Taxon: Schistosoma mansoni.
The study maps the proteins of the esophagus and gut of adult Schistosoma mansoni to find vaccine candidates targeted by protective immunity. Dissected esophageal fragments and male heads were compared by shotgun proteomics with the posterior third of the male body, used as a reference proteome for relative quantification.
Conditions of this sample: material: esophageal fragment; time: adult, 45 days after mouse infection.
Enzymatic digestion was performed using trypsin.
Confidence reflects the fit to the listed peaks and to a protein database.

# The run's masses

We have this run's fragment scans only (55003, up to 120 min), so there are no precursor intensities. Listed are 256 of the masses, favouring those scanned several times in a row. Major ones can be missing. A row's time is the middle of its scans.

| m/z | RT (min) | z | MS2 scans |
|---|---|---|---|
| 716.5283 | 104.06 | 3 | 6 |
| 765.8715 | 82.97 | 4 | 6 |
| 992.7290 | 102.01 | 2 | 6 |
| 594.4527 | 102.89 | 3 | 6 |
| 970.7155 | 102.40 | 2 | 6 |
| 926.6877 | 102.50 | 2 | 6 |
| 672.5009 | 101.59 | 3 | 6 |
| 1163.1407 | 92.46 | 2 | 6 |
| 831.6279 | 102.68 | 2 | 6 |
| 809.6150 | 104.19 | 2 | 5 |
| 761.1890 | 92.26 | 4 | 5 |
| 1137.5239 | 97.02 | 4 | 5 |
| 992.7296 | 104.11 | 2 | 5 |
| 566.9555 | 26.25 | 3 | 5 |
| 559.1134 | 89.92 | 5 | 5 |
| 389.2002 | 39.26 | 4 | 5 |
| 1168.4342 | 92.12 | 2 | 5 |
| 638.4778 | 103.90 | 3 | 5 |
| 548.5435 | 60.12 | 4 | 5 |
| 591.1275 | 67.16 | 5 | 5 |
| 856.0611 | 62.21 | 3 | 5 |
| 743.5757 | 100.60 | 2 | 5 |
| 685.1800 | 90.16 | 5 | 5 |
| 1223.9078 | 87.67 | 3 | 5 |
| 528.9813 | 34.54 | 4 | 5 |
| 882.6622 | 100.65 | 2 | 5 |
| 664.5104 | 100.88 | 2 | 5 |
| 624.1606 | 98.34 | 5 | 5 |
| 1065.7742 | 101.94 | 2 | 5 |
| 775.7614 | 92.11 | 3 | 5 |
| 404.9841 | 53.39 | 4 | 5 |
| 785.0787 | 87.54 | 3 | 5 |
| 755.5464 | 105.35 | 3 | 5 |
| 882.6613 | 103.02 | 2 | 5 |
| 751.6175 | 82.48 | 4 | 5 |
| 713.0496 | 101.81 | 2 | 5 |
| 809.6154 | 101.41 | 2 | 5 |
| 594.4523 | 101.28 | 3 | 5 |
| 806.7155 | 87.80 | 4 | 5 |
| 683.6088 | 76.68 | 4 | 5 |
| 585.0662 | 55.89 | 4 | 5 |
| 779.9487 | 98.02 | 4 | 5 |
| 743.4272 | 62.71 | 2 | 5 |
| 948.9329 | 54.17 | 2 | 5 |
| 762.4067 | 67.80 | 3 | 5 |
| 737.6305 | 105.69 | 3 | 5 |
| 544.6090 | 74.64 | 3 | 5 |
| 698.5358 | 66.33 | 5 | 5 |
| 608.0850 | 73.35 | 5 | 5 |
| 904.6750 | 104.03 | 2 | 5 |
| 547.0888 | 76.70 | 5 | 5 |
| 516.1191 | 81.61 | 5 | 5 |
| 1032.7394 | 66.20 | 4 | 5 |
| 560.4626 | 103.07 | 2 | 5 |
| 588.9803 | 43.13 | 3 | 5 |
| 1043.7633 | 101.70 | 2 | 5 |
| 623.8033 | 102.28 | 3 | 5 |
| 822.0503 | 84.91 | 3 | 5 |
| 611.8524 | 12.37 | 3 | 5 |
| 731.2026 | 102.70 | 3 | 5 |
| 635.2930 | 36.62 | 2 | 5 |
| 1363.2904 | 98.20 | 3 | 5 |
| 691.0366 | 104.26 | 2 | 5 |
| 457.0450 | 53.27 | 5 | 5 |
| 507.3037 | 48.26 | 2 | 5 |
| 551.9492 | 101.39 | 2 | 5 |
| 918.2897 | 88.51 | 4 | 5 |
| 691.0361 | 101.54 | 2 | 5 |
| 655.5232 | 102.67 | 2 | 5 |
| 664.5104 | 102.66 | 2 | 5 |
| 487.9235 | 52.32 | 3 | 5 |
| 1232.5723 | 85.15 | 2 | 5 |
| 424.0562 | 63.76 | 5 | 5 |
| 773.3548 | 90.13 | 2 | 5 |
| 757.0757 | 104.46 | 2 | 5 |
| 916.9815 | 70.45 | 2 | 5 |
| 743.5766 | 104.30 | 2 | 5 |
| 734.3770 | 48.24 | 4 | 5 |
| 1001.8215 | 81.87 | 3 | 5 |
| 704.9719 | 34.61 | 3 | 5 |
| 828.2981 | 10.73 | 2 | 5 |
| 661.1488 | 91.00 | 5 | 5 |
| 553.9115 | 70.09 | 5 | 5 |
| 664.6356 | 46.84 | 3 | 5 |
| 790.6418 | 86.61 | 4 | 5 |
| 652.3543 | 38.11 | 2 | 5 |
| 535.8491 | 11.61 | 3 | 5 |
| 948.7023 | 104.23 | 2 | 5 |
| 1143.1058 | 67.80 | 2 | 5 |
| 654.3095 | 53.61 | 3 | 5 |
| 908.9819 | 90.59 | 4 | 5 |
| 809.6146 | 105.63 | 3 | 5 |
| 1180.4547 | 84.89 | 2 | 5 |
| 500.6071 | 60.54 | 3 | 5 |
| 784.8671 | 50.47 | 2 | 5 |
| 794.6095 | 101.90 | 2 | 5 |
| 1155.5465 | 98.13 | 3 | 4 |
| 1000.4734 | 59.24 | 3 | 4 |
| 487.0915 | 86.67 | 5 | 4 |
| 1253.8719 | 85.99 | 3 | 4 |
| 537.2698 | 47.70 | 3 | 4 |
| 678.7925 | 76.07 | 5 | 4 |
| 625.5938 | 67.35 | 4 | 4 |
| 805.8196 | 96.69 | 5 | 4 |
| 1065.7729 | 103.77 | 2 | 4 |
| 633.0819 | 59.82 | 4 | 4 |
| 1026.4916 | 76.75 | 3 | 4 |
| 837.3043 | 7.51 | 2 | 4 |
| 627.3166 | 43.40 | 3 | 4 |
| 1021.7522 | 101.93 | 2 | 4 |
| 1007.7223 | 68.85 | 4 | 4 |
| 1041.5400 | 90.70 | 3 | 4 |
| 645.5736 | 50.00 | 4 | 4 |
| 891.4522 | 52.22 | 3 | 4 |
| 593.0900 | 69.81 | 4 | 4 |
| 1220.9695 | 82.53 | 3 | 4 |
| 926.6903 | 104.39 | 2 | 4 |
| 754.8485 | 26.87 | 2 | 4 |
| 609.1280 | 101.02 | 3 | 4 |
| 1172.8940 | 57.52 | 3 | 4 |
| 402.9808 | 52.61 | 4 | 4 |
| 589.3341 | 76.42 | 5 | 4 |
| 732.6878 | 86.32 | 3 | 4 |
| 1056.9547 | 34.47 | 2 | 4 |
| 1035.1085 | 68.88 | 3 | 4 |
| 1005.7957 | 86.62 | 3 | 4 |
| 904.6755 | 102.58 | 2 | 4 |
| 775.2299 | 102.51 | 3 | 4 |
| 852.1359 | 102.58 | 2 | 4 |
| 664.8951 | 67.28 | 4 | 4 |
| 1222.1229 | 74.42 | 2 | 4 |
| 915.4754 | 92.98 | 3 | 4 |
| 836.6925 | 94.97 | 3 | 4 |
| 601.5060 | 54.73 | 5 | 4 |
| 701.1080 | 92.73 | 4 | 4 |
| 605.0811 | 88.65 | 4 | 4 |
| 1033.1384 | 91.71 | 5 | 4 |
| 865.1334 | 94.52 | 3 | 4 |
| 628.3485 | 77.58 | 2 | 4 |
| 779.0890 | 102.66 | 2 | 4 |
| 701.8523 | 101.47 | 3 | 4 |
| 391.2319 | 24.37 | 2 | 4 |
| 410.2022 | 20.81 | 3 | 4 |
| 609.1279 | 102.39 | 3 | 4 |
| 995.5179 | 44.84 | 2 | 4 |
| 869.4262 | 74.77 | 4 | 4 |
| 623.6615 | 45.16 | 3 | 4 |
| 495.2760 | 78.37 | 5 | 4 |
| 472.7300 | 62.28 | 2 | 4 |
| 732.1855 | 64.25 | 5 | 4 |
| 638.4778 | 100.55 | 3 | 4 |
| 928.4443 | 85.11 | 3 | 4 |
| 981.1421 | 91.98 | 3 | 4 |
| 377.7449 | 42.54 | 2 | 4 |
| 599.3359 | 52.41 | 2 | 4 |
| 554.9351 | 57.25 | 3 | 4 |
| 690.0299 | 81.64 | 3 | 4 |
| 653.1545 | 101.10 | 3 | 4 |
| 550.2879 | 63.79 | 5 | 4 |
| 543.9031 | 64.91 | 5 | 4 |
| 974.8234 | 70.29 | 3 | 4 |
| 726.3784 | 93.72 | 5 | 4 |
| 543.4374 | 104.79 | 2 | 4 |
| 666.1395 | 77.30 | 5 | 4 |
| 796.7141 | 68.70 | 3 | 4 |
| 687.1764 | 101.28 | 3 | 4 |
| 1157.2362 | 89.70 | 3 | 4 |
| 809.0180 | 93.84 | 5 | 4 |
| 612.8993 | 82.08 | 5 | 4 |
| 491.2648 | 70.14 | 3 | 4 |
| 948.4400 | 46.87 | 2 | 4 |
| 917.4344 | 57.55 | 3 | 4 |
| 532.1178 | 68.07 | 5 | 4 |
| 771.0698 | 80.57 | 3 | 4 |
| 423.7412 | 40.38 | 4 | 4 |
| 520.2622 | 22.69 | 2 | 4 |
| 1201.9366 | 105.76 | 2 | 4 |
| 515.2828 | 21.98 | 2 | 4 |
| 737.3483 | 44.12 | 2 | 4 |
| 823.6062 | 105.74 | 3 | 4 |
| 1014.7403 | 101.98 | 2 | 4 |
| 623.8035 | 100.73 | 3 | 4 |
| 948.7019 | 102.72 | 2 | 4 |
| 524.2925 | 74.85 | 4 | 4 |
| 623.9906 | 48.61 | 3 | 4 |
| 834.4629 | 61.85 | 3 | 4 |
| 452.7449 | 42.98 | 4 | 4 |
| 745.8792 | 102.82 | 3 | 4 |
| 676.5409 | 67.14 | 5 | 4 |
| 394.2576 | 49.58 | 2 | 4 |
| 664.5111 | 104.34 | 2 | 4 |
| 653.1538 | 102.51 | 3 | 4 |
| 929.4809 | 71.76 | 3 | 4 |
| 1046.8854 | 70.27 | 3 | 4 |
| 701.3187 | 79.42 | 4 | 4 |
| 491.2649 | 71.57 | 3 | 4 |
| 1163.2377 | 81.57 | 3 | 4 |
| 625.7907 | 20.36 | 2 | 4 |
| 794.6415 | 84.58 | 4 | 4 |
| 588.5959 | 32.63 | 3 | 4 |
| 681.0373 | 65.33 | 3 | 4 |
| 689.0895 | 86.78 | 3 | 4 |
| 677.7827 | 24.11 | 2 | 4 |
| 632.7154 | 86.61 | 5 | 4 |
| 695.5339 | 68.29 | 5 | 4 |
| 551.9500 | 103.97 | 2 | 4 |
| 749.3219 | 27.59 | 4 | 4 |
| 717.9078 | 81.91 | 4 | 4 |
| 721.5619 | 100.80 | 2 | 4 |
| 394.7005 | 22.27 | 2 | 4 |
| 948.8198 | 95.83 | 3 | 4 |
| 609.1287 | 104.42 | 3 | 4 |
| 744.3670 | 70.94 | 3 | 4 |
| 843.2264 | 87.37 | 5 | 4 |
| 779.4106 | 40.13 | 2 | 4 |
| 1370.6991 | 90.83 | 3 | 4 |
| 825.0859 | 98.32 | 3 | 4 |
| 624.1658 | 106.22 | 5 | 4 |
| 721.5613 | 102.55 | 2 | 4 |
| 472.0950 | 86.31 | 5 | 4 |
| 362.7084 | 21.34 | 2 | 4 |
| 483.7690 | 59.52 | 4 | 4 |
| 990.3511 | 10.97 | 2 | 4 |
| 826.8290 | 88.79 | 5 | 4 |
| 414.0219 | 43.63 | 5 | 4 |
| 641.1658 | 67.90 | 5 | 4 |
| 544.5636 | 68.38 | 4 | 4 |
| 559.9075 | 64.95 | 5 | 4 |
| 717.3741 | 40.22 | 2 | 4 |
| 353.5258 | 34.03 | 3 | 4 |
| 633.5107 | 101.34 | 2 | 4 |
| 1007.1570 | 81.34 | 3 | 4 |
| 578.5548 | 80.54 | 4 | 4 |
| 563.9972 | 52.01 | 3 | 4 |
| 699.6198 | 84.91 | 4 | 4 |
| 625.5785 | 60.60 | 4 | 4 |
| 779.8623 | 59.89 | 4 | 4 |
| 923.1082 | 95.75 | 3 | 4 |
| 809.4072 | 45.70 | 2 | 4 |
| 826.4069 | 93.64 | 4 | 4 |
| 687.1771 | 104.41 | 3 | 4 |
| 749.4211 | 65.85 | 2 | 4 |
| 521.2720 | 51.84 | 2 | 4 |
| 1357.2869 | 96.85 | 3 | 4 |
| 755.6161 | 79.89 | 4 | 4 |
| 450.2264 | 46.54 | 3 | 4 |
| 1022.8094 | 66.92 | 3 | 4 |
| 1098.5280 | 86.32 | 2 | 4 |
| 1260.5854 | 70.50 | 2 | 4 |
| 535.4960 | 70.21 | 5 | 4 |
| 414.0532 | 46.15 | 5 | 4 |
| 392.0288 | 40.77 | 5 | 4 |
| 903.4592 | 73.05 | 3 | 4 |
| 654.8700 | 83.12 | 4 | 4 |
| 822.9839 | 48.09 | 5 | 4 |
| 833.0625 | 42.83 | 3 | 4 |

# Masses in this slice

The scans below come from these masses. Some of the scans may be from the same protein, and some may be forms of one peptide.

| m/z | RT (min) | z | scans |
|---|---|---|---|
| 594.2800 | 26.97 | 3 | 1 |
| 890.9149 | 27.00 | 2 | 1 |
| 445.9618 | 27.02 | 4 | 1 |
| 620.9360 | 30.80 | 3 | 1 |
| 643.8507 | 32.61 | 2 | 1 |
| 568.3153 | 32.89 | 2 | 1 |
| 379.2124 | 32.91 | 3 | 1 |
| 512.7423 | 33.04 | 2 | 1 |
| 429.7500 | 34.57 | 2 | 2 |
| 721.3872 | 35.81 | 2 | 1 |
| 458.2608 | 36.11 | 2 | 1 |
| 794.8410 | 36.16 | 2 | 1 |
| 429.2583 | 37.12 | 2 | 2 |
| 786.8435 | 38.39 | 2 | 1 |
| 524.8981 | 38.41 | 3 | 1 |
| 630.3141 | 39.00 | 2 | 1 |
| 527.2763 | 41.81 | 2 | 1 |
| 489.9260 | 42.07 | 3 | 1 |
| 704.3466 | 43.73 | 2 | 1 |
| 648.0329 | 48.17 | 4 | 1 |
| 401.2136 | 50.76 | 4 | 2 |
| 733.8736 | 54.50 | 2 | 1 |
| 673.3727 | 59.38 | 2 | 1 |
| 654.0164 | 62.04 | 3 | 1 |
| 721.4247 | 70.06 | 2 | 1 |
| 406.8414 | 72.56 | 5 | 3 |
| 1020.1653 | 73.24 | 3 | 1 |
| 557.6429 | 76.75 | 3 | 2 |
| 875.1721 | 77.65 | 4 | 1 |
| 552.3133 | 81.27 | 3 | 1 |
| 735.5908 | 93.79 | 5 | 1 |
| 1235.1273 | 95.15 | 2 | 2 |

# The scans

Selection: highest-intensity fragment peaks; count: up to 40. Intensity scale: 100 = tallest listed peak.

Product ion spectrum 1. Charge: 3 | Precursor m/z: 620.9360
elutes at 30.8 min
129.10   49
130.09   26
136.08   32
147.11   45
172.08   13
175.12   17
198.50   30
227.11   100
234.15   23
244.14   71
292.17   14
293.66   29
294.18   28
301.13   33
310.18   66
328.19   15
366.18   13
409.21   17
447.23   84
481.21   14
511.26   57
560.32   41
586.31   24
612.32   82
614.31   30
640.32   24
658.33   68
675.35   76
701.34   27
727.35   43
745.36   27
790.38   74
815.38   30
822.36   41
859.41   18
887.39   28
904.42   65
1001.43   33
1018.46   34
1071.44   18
Fragment matches: 129.10 [y1-H2O] | 130.09 [y1-NH3] | 136.08 [Y immonium] | 147.11 [y1] | 227.11 [b2-NH3] | 244.14 [b2] | 292.17 [y2-H2O] | 301.13 [internal HY] | 310.18 [y2] | 366.18 [internal DIH] | 447.23 [y3] | 481.21 [internal DDIH] | 511.26 [b5-H3PO4] | 560.32 [y4] | 658.33 [b6-H3PO4] | 675.35 [y5] | 745.36 [b7-H3PO4] | 790.38 [y6] | 859.41 [b8-H3PO4] | 887.39 [y14 2+] | 904.42 [y7] | 1001.43 [y8-NH3] | 1018.46 [y8]
Best match: SRPTS[Phospho]FSNNDDIHYK
Confidence in the match: 0.75
Next best: SRPT[Phospho]SFSNNDDIHYK, probability 0.15; SRPTSFS[Phospho]NNDDIHYK, probability 0.05

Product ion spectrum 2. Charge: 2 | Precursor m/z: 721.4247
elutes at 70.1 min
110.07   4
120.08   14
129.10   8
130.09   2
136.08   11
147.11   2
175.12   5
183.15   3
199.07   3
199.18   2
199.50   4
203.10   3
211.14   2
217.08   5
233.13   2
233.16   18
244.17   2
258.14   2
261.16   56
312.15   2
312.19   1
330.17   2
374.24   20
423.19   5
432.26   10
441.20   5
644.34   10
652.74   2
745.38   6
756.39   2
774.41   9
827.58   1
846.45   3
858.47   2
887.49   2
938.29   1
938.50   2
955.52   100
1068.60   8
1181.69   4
Fragment matches: 120.08 [F immonium] | 175.12 [y1] | 183.15 [internal LP-CO] | 211.14 [internal LP] | 233.16 [a2] | 258.14 [internal SVA] | 261.16 [b2] | 312.19 [internal PIT] | 374.24 [b3] | 432.26 [y4] | 644.34 [y6] | 745.38 [y7] | 858.47 [y8] | 938.50 [y9-NH3] | 955.52 [y9] | 1068.60 [y10] | 1181.69 [y11]
Best match: IFLLPITPDSVAR
Confidence in the match: 0.99

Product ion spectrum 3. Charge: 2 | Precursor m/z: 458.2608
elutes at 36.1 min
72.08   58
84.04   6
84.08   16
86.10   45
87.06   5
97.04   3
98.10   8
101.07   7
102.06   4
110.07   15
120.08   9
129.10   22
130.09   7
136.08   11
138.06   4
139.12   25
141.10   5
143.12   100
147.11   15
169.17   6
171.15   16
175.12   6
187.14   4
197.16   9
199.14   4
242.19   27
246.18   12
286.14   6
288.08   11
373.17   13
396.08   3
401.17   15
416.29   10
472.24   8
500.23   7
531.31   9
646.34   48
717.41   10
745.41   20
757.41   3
Fragment matches: 72.08 [V immonium] | 84.08 [K-NH3 immonium] | 86.10 [L/I immonium] | 129.10 [y1-H2O] | 130.09 [y1-NH3] | 143.12 [a1] | 147.11 [y1] | 242.19 [a2] | 246.18 [y2] | 286.14 [internal DGL] | 288.08 [internal DDG] | 401.17 [internal DDGL] | 416.29 [y4] | 472.24 [a4] | 500.23 [b4] | 531.31 [y5] | 646.34 [y6] | 745.41 [y7]
Best match: [Carbamidomethyl]-LVDDGLVK
Confidence in the match: 0.90

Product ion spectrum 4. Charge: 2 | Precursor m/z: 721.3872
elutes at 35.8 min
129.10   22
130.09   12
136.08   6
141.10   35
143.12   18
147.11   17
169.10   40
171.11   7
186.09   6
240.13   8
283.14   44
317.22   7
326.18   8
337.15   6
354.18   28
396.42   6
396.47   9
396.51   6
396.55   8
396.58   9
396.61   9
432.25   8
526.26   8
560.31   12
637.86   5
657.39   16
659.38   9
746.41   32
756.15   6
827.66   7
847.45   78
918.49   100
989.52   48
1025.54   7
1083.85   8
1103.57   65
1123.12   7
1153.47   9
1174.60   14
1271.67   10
Fragment matches: 129.10 [y1-H2O] | 130.09 [y1-NH3] | 141.10 [internal AP-CO] | 143.12 [a2] | 147.11 [y1] | 169.10 [internal AP] | 171.11 [b2] | 186.09 [internal AN] | 240.13 [internal APA] | 283.14 [internal PAN] | 317.22 [y3] | 354.18 [internal APAN] | 432.25 [y4] | 526.26 [internal PANAAT] | 560.31 [y5] | 659.38 [y6] | 746.41 [y7] | 847.45 [y8] | 918.49 [y9] | 989.52 [y10] | 1103.57 [y11] | 1174.60 [y12] | 1271.67 [y13]
Best match: VAPANAATSVQDAVK
Confidence in the match: 0.99

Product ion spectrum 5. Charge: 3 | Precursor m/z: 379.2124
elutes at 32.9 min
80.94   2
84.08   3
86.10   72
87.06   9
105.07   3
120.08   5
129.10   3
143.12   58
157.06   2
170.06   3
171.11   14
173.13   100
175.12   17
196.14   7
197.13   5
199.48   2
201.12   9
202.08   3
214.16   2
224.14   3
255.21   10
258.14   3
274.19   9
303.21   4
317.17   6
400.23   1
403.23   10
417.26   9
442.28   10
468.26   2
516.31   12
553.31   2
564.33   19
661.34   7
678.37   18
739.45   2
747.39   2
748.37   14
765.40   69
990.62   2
Fragment matches: 84.08 [K-NH3 immonium] | 86.10 [L/I immonium] | 87.06 [N immonium] | 120.08 [F immonium] | 143.12 [internal IG-CO] | 171.11 [internal IG] | 173.13 [a2] | 175.12 [y1] | 201.12 [b2] | 202.08 [internal SN] | 258.14 [b3] | 303.21 [y2] | 400.23 [y3-NH3] | 417.26 [y3] | 468.26 [y8 2+] | 564.33 [y4] | 661.34 [y5-NH3] | 678.37 [y5] | 747.39 [y6-H2O] | 748.37 [y6-NH3] | 765.40 [y6]
Best match: SIGLSNFNKR
Confidence in the match: 0.99

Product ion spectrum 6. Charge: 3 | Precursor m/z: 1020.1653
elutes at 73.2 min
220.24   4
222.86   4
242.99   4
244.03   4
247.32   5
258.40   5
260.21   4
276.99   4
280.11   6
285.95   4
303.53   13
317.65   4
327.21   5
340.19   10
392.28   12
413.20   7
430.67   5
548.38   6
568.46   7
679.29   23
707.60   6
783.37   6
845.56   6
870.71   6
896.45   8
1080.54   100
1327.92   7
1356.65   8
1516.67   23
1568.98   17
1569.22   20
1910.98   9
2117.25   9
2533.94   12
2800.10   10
Fragment matches: 340.19 [internal LPE] | 413.20 [internal PSLD] | 783.37 [y6] | 896.45 [y7] | 1080.54 [y9] | 1356.65 [y11] | 1516.67 [y12]
Best match: SLPELTNSVTGGLTTAC[Carbamidomethyl]FEPSLDYC[Carbamidomethyl]VVK
Confidence in the match: 0.60

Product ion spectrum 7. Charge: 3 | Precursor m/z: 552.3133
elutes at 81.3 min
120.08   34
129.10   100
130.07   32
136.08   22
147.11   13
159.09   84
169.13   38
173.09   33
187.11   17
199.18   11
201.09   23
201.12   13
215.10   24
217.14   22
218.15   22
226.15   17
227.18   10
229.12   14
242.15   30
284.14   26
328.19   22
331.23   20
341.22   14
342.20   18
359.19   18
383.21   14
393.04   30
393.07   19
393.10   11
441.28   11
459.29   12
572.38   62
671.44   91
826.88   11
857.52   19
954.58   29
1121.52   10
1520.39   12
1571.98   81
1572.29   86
Fragment matches: 129.10 [y1-H2O] | 147.11 [y1] | 159.09 [W immonium] | 187.11 [a2] | 201.12 [y2-NH3] | 215.10 [b2] | 218.15 [y2] | 328.19 [b3] | 331.23 [y3] | 341.22 [internal VLQ] | 342.20 [internal DLL] | 383.21 [internal PWV] | 441.28 [y4-H2O] | 459.29 [y4] | 572.38 [y5] | 671.44 [y6] | 857.52 [y7] | 954.58 [y8]
Best match: VDLLMEPWVLQIAK
Confidence in the match: 0.99

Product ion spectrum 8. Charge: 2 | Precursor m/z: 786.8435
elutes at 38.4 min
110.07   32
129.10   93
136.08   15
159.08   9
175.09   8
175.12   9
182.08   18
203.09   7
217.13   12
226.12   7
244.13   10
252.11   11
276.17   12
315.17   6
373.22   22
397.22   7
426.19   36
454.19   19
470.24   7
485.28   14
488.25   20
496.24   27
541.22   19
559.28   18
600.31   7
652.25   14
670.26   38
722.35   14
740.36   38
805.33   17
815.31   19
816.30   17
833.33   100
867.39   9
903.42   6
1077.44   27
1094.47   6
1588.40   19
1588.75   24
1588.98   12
Fragment matches: 110.07 [H immonium] | 136.08 [Y immonium] | 175.09 [a2] | 182.08 [y1] | 203.09 [b2] | 244.13 [internal KD] | 252.11 [internal NH] | 276.17 [internal FK] | 315.17 [internal KDA] | 373.22 [internal PFK] | 426.19 [a4] | 454.19 [b4] | 488.25 [internal PFKD] | 496.24 [y4] | 541.22 [b5] | 559.28 [internal PFKDA] | 652.25 [b6-H2O] | 670.26 [b6] | 722.35 [y6-H2O] | 740.36 [y6] | 805.33 [a7] | 815.31 [b7-H2O] | 816.30 [b7-NH3] | 833.33 [b7] | 903.42 [y7] | 1077.44 [b9]
Best match: MANHSEYPFKDAY
Confidence in the match: 0.99

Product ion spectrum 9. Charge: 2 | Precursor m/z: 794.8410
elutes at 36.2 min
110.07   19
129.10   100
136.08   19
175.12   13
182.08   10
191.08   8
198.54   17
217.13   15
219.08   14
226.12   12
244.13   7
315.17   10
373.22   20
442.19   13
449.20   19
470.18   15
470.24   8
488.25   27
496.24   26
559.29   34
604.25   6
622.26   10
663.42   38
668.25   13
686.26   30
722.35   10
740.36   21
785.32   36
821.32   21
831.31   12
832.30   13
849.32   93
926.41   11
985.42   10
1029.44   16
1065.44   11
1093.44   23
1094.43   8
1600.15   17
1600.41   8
Against scan 8, the neutral mass is about 16.00 Da heavier. The peaks in common include scan 8's y1, y4 and y6. Shifted by that mass: scan 8's b2 to 219.08, b4 to 470.18, b6 to 686.26, b7 to 849.32, b9 to 1093.44.
Fragment matches: 110.07 [H immonium] | 136.08 [Y immonium] | 182.08 [y1] | 191.08 [a2] | 219.08 [b2] | 244.13 [internal KD] | 315.17 [internal KDA] | 373.22 [internal PFK] | 442.19 [a4] | 470.18 [b4] | 488.25 [internal PFKD] | 496.24 [y4] | 559.29 [internal PFKDA] | 622.26 [b6-CH4SO] | 668.25 [b6-H2O] | 686.26 [b6] | 722.35 [y6-H2O] | 740.36 [y6] | 785.32 [b7-CH4SO] | 821.32 [a7] | 831.31 [b7-H2O] | 832.30 [b7-NH3] | 849.32 [b7] | 1029.44 [b9-CH4SO] | 1093.44 [b9]
Best match: M[Oxidation]ANHSEYPFKDAY
Confidence in the match: 0.99

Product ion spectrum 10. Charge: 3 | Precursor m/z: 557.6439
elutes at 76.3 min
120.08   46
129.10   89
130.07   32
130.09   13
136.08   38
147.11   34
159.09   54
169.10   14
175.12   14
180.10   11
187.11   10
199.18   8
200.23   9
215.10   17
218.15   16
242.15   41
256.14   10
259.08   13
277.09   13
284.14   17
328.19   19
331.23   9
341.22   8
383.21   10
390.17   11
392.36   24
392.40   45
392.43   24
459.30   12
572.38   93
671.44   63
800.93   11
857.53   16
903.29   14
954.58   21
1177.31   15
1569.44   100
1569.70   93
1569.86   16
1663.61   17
Relative to scan 7, this peptide measures about 15.99 Da heavier. The peaks in common include scan 7's y1, y2, y3, y4, y5, y6, y7 and y8.
Fragment matches: 129.10 [y1-H2O] | 130.09 [y1-NH3] | 147.11 [y1] | 159.09 [W immonium] | 187.11 [a2] | 215.10 [b2] | 218.15 [y2] | 328.19 [b3] | 331.23 [y3] | 341.22 [internal VLQ] | 383.21 [internal PWV] | 390.17 [internal LM[Oxidation]E] | 459.30 [y4] | 572.38 [y5] | 671.44 [y6] | 857.53 [y7] | 954.58 [y8]
Best match: VDLLM[Oxidation]EPWVLQIAK
Confidence in the match: 0.99

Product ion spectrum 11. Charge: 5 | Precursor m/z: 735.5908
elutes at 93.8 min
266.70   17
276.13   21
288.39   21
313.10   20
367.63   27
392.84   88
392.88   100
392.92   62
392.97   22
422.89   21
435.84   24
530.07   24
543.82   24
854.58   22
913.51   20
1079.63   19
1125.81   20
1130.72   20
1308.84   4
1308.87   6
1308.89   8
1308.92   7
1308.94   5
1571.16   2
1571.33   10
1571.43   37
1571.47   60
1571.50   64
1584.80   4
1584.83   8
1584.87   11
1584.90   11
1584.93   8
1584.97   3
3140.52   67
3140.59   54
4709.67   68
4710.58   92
Fragment matches: none
Best match: unassigned

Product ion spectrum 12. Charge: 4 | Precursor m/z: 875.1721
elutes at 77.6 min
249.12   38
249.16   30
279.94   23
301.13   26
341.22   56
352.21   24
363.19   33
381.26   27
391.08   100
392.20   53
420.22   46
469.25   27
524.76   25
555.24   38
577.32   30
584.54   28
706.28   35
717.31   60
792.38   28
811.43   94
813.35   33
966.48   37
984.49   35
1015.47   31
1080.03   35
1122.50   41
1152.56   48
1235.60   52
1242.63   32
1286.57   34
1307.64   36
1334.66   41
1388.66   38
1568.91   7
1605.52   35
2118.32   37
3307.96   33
Fragment matches: 363.19 [y3] | 555.24 [b6-H2O] | 577.32 [y5] | 811.43 [y7] | 966.48 [b10-H2O] | 1015.47 [y18 2+] | 1235.60 [y11]
Best match: LGTADDINALWANISTIDC[Carbamidomethyl]FATDHAPHTISEK
Confidence in the match: 0.60

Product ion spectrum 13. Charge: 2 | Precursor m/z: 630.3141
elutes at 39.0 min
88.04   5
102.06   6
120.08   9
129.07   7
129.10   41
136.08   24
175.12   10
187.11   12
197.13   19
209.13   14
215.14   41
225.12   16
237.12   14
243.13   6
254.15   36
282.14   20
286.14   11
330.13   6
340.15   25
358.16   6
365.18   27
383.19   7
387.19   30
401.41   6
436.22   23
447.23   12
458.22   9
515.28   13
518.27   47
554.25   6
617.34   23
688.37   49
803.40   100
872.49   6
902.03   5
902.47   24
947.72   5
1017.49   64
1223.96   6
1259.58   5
Fragment matches: 88.04 [D immonium] | 102.06 [a1] | 175.12 [y1] | 215.14 [a2] | 225.12 [b2-H2O] | 243.13 [b2] | 286.14 [internal VDA] | 330.13 [internal DVD] | 340.15 [b3-H2O] | 358.16 [b3] | 447.23 [y4] | 518.27 [y5] | 554.25 [b5-H2O] | 617.34 [y6] | 688.37 [y7] | 803.40 [y8] | 902.47 [y9] | 1017.49 [y10]
Best match: EIDVDAVAQSGR
Confidence in the match: 0.99

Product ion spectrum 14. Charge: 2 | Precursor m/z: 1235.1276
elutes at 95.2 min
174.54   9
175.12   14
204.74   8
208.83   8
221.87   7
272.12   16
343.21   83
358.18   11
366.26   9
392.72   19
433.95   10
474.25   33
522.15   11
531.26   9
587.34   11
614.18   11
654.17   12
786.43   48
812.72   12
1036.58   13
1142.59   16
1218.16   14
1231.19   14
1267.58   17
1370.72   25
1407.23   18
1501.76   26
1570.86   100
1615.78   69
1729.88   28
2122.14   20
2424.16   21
Fragment matches: 175.12 [y1] | 272.12 [b3] | 343.21 [y3] | 474.25 [y4] | 587.34 [y5] | 786.43 [y7] | 1142.59 [y10] | 1615.78 [y14]
Best match: GVDLDQLLDMNLDQIAQLMPAR
Confidence in the match: 0.90

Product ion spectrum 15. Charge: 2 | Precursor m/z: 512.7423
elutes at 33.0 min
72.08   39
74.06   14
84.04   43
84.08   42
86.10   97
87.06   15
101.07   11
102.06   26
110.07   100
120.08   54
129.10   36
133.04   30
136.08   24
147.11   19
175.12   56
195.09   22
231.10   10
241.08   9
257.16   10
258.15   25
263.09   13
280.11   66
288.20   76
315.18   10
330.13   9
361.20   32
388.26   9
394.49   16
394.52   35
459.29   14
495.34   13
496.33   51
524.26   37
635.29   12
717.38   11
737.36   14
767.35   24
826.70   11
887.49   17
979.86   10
Fragment matches: 84.04 [E-H2O immonium] | 84.08 [K-NH3 immonium] | 86.10 [L/I immonium] | 101.07 [Q immonium] | 102.06 [E immonium] | 120.08 [F immonium] | 129.10 [y1-H2O] | 133.04 [a1] | 147.11 [y1] | 257.16 [y2-H2O] | 258.15 [y2-NH3] | 280.11 [a2] | 330.13 [internal EEA] | 388.26 [y3] | 459.29 [y4] | 717.38 [y6]
Best match: C[Carbamidomethyl]FEEALQK
Confidence in the match: 0.98

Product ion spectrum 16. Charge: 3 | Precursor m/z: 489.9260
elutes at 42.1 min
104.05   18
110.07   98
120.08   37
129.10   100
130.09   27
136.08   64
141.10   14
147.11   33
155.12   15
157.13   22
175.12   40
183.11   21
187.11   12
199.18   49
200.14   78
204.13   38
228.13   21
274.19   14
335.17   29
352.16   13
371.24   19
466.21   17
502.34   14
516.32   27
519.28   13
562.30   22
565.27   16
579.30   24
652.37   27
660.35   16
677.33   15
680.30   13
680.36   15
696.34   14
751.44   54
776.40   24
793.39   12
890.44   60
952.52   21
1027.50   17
Fragment matches: 104.05 [M immonium] | 110.07 [H immonium] | 129.10 [y1-H2O] | 130.09 [y1-NH3] | 147.11 [y1] | 187.11 [y2-NH3] | 199.18 [a2] | 204.13 [y2] | 335.17 [y3] | 352.16 [internal DVH] | 466.21 [internal DVHN] | 562.30 [y5] | 677.33 [y6] | 776.40 [y7] | 890.44 [y8] | 1027.50 [y9]
Best match: ILDVHNVDVQMGK
Confidence in the match: 0.99

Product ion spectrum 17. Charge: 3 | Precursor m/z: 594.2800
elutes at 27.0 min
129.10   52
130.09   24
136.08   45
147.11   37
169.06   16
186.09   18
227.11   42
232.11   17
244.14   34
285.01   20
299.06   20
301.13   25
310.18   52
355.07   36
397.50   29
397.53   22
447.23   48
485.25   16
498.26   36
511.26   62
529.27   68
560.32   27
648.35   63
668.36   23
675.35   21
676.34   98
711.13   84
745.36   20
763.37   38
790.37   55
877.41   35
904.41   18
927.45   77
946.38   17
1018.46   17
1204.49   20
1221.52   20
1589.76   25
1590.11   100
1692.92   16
Fragment matches: 129.10 [y1-H2O] | 130.09 [y1-NH3] | 136.08 [Y immonium] | 147.11 [y1] | 227.11 [b2-NH3] | 244.14 [b2] | 301.13 [internal HY] | 310.18 [y2] | 447.23 [y3] | 511.26 [b5-H2O] | 529.27 [b5] | 560.32 [y4] | 648.35 [a6] | 675.35 [y5] | 676.34 [b6] | 745.36 [b7-H2O] | 763.37 [b7] | 790.37 [y6] | 877.41 [b8] | 904.41 [y7] | 1018.46 [y8] | 1204.49 [b11-NH3] | 1221.52 [b11]
Best match: SRPTSFSNNDDIHYK
Confidence in the match: 0.99

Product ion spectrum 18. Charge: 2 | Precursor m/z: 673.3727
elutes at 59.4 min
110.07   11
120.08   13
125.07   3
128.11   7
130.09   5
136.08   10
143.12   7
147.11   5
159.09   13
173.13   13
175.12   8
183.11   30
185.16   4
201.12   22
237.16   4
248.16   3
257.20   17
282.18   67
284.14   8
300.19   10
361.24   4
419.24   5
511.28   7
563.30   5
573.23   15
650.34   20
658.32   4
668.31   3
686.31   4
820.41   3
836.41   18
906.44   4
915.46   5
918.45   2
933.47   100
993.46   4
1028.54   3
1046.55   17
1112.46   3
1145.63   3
Fragment matches: 130.09 [y1-NH3] | 147.11 [y1] | 159.09 [W immonium] | 173.13 [a2] | 183.11 [b2-H2O] | 201.12 [b2] | 248.16 [y2] | 282.18 [b3-H2O] | 284.14 [internal PW] | 300.19 [b3] | 361.24 [y3] | 563.30 [y5] | 573.23 [internal PWSSD] | 650.34 [y6] | 686.31 [internal PWSSDL] | 836.41 [y7] | 915.46 [y8-H2O] | 933.47 [y8] | 1028.54 [y9-H2O] | 1046.55 [y9] | 1145.63 [y10]
Best match: VTVLPWSSDLTK
Confidence in the match: 0.99

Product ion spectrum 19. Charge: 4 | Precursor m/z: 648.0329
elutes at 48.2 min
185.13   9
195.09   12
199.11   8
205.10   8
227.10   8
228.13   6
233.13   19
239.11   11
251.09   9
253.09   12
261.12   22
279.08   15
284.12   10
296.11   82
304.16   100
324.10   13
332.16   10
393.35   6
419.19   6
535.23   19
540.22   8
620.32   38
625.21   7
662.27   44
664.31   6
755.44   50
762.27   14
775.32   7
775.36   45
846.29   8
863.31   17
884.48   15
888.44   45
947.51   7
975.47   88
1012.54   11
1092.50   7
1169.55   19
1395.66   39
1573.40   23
Fragment matches: 195.09 [internal GH] | 199.11 [internal TP] | 227.10 [internal PE] | 228.13 [internal IN] | 233.13 [internal PY-CO] | 239.11 [internal HT] | 253.09 [internal DH] | 261.12 [internal PY] | 284.12 [internal PEG] | 296.11 [a2] | 304.16 [y2] | 324.10 [b2] | 332.16 [internal PYA] | 419.19 [y3] | 540.22 [internal WDHT] | 625.21 [b4] | 662.27 [y5] | 762.27 [b5] | 775.36 [y6] | 863.31 [b6] | 888.44 [y7] | 975.47 [y8] | 1169.55 [y10] | 1395.66 [y12]
Best match: C[Carbamidomethyl]YWDHTPYAPEGHSLINEDER
Confidence in the match: 0.99

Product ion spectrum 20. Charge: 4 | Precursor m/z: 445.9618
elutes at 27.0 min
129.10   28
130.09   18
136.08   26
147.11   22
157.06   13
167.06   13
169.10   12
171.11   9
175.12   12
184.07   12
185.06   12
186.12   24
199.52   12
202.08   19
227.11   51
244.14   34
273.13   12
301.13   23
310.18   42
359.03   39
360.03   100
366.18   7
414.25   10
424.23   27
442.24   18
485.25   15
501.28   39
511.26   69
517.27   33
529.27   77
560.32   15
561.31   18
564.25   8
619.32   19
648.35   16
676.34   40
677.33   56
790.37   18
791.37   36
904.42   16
The same neutral mass as scan 17, in a different charge state and at about the same time. The peaks in common include that scan's b2, b5, b6, y1, y2, y4, y6 and y7.
Fragment matches: 129.10 [y1-H2O] | 130.09 [y1-NH3] | 136.08 [Y immonium] | 147.11 [y1] | 184.07 [internal SN-H2O] | 202.08 [internal SN] | 227.11 [b2-NH3] | 244.14 [b2] | 273.13 [internal HY-CO] | 301.13 [internal HY] | 310.18 [y2] | 366.18 [internal DIH] | 414.25 [a4] | 424.23 [b4-H2O] | 442.24 [b4] | 501.28 [a5] | 511.26 [b5-H2O] | 529.27 [b5] | 560.32 [y4] | 648.35 [a6] | 676.34 [b6] | 790.37 [y6] | 904.42 [y7]
Best match: SRPTSFSNNDDIHYK
Confidence in the match: 0.99

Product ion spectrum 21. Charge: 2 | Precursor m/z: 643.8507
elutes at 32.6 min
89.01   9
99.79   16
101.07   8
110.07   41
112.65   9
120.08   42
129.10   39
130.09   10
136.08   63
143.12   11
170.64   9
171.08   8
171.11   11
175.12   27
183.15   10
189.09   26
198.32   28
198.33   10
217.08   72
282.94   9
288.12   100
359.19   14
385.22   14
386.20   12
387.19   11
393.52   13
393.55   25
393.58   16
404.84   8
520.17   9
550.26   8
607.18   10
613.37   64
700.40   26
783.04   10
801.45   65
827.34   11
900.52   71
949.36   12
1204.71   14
Fragment matches: 101.07 [Q immonium] | 129.10 [y1-H2O] | 130.09 [y1-NH3] | 143.12 [internal AV-CO] | 171.11 [internal AV] | 189.09 [a2] | 217.08 [b2] | 288.12 [b3] | 359.19 [a4] | 385.22 [y3-H2O] | 386.20 [y3-NH3] | 387.19 [b4] | 613.37 [y5] | 700.40 [y6] | 801.45 [y7] | 900.52 [y8]
Best match: SEAVVTSPIQQK
Confidence in the match: 0.99

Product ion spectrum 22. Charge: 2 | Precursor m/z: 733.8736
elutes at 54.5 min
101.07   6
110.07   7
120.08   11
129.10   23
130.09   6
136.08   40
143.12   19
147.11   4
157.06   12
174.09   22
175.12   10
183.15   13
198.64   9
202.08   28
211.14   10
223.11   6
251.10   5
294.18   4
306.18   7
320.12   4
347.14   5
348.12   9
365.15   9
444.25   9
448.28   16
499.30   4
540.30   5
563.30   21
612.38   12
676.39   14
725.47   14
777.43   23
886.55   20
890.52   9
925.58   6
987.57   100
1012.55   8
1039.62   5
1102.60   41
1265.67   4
Fragment matches: 129.10 [y1-H2O] | 130.09 [y1-NH3] | 136.08 [Y immonium] | 147.11 [y1] | 174.09 [a2] | 183.15 [internal PL-CO] | 202.08 [b2] | 211.14 [internal PL] | 223.11 [internal SY-CO] | 251.10 [internal SY] | 347.14 [b3-H2O] | 348.12 [b3-NH3] | 365.15 [b3] | 448.28 [y4] | 540.30 [internal PLTID] | 563.30 [y5] | 676.39 [y6] | 777.43 [y7] | 890.52 [y8] | 987.57 [y9] | 1102.60 [y10] | 1265.67 [y11]
Best match: NSYDPLTIDTSLK
Confidence in the match: 0.99

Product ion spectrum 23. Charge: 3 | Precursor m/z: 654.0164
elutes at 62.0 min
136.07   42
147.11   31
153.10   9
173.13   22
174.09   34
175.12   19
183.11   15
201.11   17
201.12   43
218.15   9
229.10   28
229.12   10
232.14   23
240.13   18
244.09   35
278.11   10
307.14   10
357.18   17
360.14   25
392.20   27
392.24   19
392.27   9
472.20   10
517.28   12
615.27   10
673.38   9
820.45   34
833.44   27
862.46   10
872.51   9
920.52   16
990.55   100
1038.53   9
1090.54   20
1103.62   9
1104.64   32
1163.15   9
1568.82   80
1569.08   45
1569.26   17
Fragment matches: 147.11 [y1] | 240.13 [b3-H2O] | 307.14 [y2] | 357.18 [internal LQD] | 472.20 [internal QDID] | 517.28 [y4] | 673.38 [y5] | 820.45 [y6] | 990.55 [y8] | 1103.62 [y9]
Best match: GSLQDIDQLAVFRPIC[Carbamidomethyl]K
Confidence in the match: 0.90

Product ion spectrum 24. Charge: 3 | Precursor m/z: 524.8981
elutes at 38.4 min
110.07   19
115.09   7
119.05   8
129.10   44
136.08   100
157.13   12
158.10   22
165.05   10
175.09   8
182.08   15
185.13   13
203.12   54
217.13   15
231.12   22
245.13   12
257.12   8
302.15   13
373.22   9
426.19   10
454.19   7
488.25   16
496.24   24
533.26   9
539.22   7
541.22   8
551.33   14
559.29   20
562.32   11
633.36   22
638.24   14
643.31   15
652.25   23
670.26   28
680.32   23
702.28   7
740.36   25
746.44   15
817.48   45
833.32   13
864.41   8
Same neutral mass as scan 8, at another charge and at about the same time. Recurring here: scan 8's b4, b5, b6, b7, y1, y4 and y6.
Fragment matches: 110.07 [H immonium] | 136.08 [Y immonium] | 175.09 [a2] | 182.08 [y1] | 373.22 [internal PFK] | 426.19 [a4] | 454.19 [b4] | 488.25 [internal PFKD] | 496.24 [y4] | 539.22 [b9 2+] | 541.22 [b5] | 559.29 [internal PFKDA] | 643.31 [y5] | 652.25 [b6-H2O] | 670.26 [b6] | 740.36 [y6] | 833.32 [b7]
Best match: MANHSEYPFKDAY
Confidence in the match: 0.99

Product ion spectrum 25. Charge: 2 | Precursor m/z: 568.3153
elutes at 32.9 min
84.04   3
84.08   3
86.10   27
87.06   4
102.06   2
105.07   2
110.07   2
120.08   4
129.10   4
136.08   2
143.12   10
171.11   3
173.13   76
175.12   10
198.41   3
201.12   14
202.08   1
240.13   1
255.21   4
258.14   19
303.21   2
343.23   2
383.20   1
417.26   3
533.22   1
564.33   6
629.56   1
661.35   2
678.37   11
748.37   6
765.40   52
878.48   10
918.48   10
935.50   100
The same neutral mass as scan 5, in a different charge state and at about the same time. Shared peaks include scan 5's b2, b3, y1, y2, y3, y4, y5 and y6.
Fragment matches: 84.08 [K-NH3 immonium] | 86.10 [L/I immonium] | 87.06 [N immonium] | 120.08 [F immonium] | 143.12 [internal IG-CO] | 171.11 [internal IG] | 173.13 [a2] | 175.12 [y1] | 201.12 [b2] | 202.08 [internal SN] | 240.13 [b3-H2O] | 258.14 [b3] | 303.21 [y2] | 383.20 [y6 2+] | 417.26 [y3] | 564.33 [y4] | 678.37 [y5] | 748.37 [y6-NH3] | 765.40 [y6] | 878.48 [y7] | 918.48 [y8-NH3] | 935.50 [y8]
Best match: SIGLSNFNKR
Confidence in the match: 0.99

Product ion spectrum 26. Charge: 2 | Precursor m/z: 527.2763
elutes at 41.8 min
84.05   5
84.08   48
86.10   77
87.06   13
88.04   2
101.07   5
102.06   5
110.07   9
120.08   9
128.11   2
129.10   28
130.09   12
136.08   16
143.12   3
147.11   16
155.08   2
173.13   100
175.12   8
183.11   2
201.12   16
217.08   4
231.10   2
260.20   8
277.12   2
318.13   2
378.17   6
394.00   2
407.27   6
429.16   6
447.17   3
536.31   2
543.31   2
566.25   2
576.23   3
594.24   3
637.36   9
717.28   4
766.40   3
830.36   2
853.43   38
Fragment matches: 84.05 [E-H2O immonium] | 84.08 [K-NH3 immonium] | 86.10 [L/I immonium] | 102.06 [E immonium] | 120.08 [F immonium] | 129.10 [y1-H2O] | 130.09 [y1-NH3] | 147.11 [y1] | 173.13 [a2] | 183.11 [b2-H2O] | 201.12 [b2] | 217.08 [internal SE] | 231.10 [internal ET] | 260.20 [y2] | 277.12 [internal EF] | 318.13 [internal SET] | 378.17 [internal TEF] | 407.27 [y3] | 447.17 [internal SETE] | 536.31 [y4] | 637.36 [y5] | 766.40 [y6] | 853.43 [y7]
Best match: SLSETEFIK
Confidence in the match: 0.99

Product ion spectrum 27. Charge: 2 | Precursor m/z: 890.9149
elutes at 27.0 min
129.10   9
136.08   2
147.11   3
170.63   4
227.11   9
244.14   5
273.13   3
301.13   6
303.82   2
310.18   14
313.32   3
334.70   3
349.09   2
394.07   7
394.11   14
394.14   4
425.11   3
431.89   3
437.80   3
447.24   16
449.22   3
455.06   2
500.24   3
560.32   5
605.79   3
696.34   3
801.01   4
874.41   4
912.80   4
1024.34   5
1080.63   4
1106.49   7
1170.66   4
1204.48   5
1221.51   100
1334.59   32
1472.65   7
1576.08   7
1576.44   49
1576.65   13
The same neutral mass as scan 20, at another charge and at about the same time. The peaks in common include scan 20's b2, y1, y2 and y4.
Fragment matches: 129.10 [y1-H2O] | 136.08 [Y immonium] | 147.11 [y1] | 227.11 [b2-NH3] | 244.14 [b2] | 273.13 [internal HY-CO] | 301.13 [internal HY] | 310.18 [y2] | 447.24 [y3] | 560.32 [y4] | 1106.49 [b10] | 1204.48 [b11-NH3] | 1221.51 [b11] | 1334.59 [b12]
Best match: SRPTSFSNNDDIHYK
Confidence in the match: 0.90

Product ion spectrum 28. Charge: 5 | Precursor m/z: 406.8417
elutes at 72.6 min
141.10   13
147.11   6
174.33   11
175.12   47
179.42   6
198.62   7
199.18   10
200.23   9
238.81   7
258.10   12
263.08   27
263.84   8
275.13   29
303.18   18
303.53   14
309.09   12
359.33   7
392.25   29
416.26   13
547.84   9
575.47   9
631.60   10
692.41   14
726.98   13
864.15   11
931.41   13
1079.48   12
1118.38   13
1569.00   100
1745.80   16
Fragment matches: 175.12 [y1] | 275.13 [b2] | 303.18 [y2] | 416.26 [y3] | 692.41 [y5]
Best match: HHGKTPAQVLLRYLIQR
Confidence in the match: 0.90

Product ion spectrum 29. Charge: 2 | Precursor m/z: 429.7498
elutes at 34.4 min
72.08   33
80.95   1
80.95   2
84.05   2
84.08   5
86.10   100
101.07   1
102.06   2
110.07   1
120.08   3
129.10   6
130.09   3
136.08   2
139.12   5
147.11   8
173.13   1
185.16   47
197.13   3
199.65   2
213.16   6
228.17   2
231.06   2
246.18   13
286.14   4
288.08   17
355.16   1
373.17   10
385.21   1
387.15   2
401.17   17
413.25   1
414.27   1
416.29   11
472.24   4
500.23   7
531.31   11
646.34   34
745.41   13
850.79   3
Against scan 3, the neutral mass is about 57.02 Da lighter. Recurring here: that scan's y1, y2, y4, y5, y6 and y7.
Fragment matches: 72.08 [V immonium] | 84.08 [K-NH3 immonium] | 86.10 [L/I immonium] | 129.10 [y1-H2O] | 130.09 [y1-NH3] | 147.11 [y1] | 185.16 [a2] | 213.16 [b2] | 228.17 [y2-H2O] | 231.06 [internal DD] | 246.18 [y2] | 286.14 [internal DGL] | 288.08 [internal DDG] | 385.21 [internal DGLV] | 387.15 [internal VDDG] | 401.17 [internal DDGL] | 416.29 [y4] | 472.24 [a5] | 500.23 [b5] | 531.31 [y5] | 646.34 [y6] | 745.41 [y7]
Best match: LVDDGLVK
Confidence in the match: 0.99

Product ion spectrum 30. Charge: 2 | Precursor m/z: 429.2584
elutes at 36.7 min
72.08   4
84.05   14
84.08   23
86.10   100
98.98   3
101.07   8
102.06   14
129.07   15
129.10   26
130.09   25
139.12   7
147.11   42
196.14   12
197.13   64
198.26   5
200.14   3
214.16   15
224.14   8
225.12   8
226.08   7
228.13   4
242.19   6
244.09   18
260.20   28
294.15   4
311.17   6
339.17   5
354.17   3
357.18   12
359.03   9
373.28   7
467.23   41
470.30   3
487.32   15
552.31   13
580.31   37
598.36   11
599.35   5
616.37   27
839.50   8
Fragment matches: 84.05 [E-H2O immonium] | 84.08 [K-NH3 immonium] | 86.10 [L/I immonium] | 101.07 [a1] | 102.06 [E immonium] | 129.10 [y1-H2O] | 130.09 [y1-NH3] | 147.11 [y1] | 200.14 [internal NI-CO] | 214.16 [a2] | 224.14 [b2-H2O] | 225.12 [b2-NH3] | 226.08 [internal EN-H2O] | 228.13 [internal NI] | 242.19 [y2-H2O] | 244.09 [internal EN] | 260.20 [y2] | 339.17 [internal IEN-H2O] | 354.17 [b3-NH3] | 357.18 [internal IEN] | 373.28 [y3] | 467.23 [b4-H2O] | 470.30 [y4-NH3] | 487.32 [y4] | 580.31 [b5-H2O] | 598.36 [y5-H2O] | 616.37 [y5]
Best match: QIENILK
Confidence in the match: 0.99

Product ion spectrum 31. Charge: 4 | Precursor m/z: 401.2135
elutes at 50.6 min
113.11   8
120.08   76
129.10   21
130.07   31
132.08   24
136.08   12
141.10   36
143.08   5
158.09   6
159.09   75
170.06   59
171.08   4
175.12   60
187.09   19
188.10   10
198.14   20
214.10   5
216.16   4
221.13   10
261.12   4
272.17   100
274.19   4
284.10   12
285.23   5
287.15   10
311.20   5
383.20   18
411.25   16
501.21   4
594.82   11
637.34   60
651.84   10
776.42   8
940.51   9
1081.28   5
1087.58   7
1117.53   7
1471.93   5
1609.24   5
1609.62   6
Fragment matches: 120.08 [F immonium] | 158.09 [y1-NH3] | 159.09 [W immonium] | 175.12 [y1] | 274.19 [y2] | 383.20 [internal RPE] | 411.25 [y3] | 594.82 [y9 2+] | 637.34 [y5] | 651.84 [y10 2+] | 776.42 [y6-NH3] | 940.51 [y7] | 1087.58 [y8]
Best match: LWNTFFRPEHVR
Confidence in the match: 0.98

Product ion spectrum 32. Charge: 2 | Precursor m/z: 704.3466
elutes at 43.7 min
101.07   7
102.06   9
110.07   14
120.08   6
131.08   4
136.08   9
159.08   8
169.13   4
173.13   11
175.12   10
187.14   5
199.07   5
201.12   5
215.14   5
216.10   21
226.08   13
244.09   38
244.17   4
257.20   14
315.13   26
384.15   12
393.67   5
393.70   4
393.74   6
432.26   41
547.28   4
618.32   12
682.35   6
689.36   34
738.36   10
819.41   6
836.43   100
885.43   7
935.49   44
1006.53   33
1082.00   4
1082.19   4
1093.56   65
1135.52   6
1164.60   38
Fragment matches: 102.06 [E immonium] | 120.08 [F immonium] | 131.08 [internal AS-CO] | 159.08 [internal AS] | 175.12 [y1] | 216.10 [a2] | 226.08 [b2-H2O] | 244.09 [b2] | 315.13 [b3] | 384.15 [b4-H2O] | 432.26 [y4] | 547.28 [y5] | 618.32 [y6] | 689.36 [y7] | 819.41 [y8-NH3] | 836.43 [y8] | 935.49 [y9] | 1006.53 [y10] | 1093.56 [y11] | 1164.60 [y12]
Best match: NEASAVFAADAVSR
Confidence in the match: 0.99

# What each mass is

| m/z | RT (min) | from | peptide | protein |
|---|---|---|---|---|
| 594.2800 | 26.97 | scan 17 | SRPTSFSNNDDIHYK | Sm-VAL 6 |
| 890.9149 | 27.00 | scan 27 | SRPTSFSNNDDIHYK | Sm-VAL 6 |
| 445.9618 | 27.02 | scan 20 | SRPTSFSNNDDIHYK | Sm-VAL 6 |
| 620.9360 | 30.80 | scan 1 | SRPTS[Phospho]FSNNDDIHYK (site uncertain) | Sm-VAL 6 |
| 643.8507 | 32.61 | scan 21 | SEAVVTSPIQQK | Serine/threonine kinase (A0A3Q0KKC3) |
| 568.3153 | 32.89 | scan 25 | SIGLSNFNKR | Aldo-keto reductase, putative (G4LXS0) |
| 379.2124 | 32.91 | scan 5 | SIGLSNFNKR | Aldo-keto reductase, putative (G4LXS0) |
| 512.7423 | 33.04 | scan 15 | C[Carbamidomethyl]FEEALQK | Carbamoyl phosphate synthase arginine-specific large chain (A0A3Q0KU51) |
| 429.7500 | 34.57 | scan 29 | LVDDGLVK | Aldo-keto reductase, putative (G4LXS0) |
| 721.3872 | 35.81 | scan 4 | VAPANAATSVQDAVK | Carbamoyl phosphate synthase arginine-specific large chain (A0A3Q0KU51) |
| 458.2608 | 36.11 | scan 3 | [Carbamidomethyl]-LVDDGLVK | Aldo-keto reductase, putative (G4LXS0) |
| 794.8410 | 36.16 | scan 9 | M[Oxidation]ANHSEYPFKDAY | Aldo-keto reductase, putative (G4LXS0) |
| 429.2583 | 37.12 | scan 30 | QIENILK | Aldo-keto reductase, putative (G4LXS0) |
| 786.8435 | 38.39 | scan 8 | MANHSEYPFKDAY | Aldo-keto reductase, putative (G4LXS0) |
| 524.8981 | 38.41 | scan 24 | MANHSEYPFKDAY | Aldo-keto reductase, putative (G4LXS0) |
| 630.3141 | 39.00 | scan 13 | EIDVDAVAQSGR | Carbamoyl phosphate synthase arginine-specific large chain (A0A3Q0KU51) |
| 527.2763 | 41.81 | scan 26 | SLSETEFIK | Mitochondrial import inner membrane translocase subunit TIM44 (A0A3Q0KQU6) |
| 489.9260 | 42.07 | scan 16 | ILDVHNVDVQMGK | Mitochondrial import inner membrane translocase subunit TIM44 (A0A3Q0KQU6) |
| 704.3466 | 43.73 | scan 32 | NEASAVFAADAVSR | 2-hydroxyacyl-CoA lyase 2 (A0A3Q0KBV0) |
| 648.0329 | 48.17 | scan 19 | C[Carbamidomethyl]YWDHTPYAPEGHSLINEDER | Sm-VAL 6 |
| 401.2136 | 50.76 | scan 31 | LWNTFFRPEHVR | Aldo-keto reductase, putative (G4LXS0) |
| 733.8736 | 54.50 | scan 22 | NSYDPLTIDTSLK | Carbamoyl phosphate synthase arginine-specific large chain (A0A3Q0KU51) |
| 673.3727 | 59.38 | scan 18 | VTVLPWSSDLTK | Carbamoyl phosphate synthase arginine-specific large chain (A0A3Q0KU51) |
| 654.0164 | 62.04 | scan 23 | GSLQDIDQLAVFRPIC[Carbamidomethyl]K | 2-hydroxyacyl-CoA lyase 2 (A0A3Q0KBV0) |
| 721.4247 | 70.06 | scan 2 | IFLLPITPDSVAR | Carbamoyl phosphate synthase arginine-specific large chain (A0A3Q0KU51) |
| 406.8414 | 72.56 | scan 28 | HHGKTPAQVLLRYLIQR | Aldo-keto reductase, putative (G4LXS0) |
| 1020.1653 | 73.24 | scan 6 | SLPELTNSVTGGLTTAC[Carbamidomethyl]FEPSLDYC[Carbamidomethyl]VVK (uncertain) | Carbamoyl phosphate synthase arginine-specific large chain (A0A3Q0KU51), if the peptide is right |
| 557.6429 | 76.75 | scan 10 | VDLLM[Oxidation]EPWVLQIAK | Aldo-keto reductase, putative (G4LXS0) |
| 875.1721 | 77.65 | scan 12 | LGTADDINALWANISTIDC[Carbamidomethyl]FATDHAPHTISEK (uncertain) | Carbamoyl phosphate synthase arginine-specific large chain (A0A3Q0KU51), if the peptide is right |
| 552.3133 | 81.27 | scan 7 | VDLLMEPWVLQIAK | Aldo-keto reductase, putative (G4LXS0) |
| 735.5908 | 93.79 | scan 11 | unknown | - |
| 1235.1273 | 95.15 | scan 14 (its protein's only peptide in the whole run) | GVDLDQLLDMNLDQIAQLMPAR | 40S ribosomal protein S15 (G4VJN9) (rests on one peptide) |

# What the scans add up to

- Scans 1, 17, 19, 20 and 27: 2 peptides of Venom allergen-like protein 6 (Sm-VAL 6, Q1XAN2). These scans cover residues 212-232 and 246-260 of its 434 residues.
- Scans 2, 4, 13, 15, 18 and 22: 6 peptides of Carbamoyl phosphate synthase arginine-specific large chain (A0A3Q0KU51). These scans cover residues 443-454, 691-703, 787-801, 1031-1038, 1457-1468 and 2232-2244 of its 2628 residues. Scans 6 and 12 may belong here too.
- Scans 3, 5, 7, 8, 9, 10, 24, 25, 28, 29, 30 and 31: 7 peptides of Aldo-keto reductase, putative (G4LXS0). These scans cover residues 78-89, 147-171, 220-250 and 298-310 of its 310 residues.
- Scans 16 and 26: 2 peptides of Mitochondrial import inner membrane translocase subunit TIM44 (A0A3Q0KQU6). These scans cover residues 139-147 and 334-346 of its 417 residues.
- Scans 23 and 32: 2 peptides of 2-hydroxyacyl-CoA lyase 2 (A0A3Q0KBV0). These scans cover residues 80-93 and 141-157 of its 651 residues.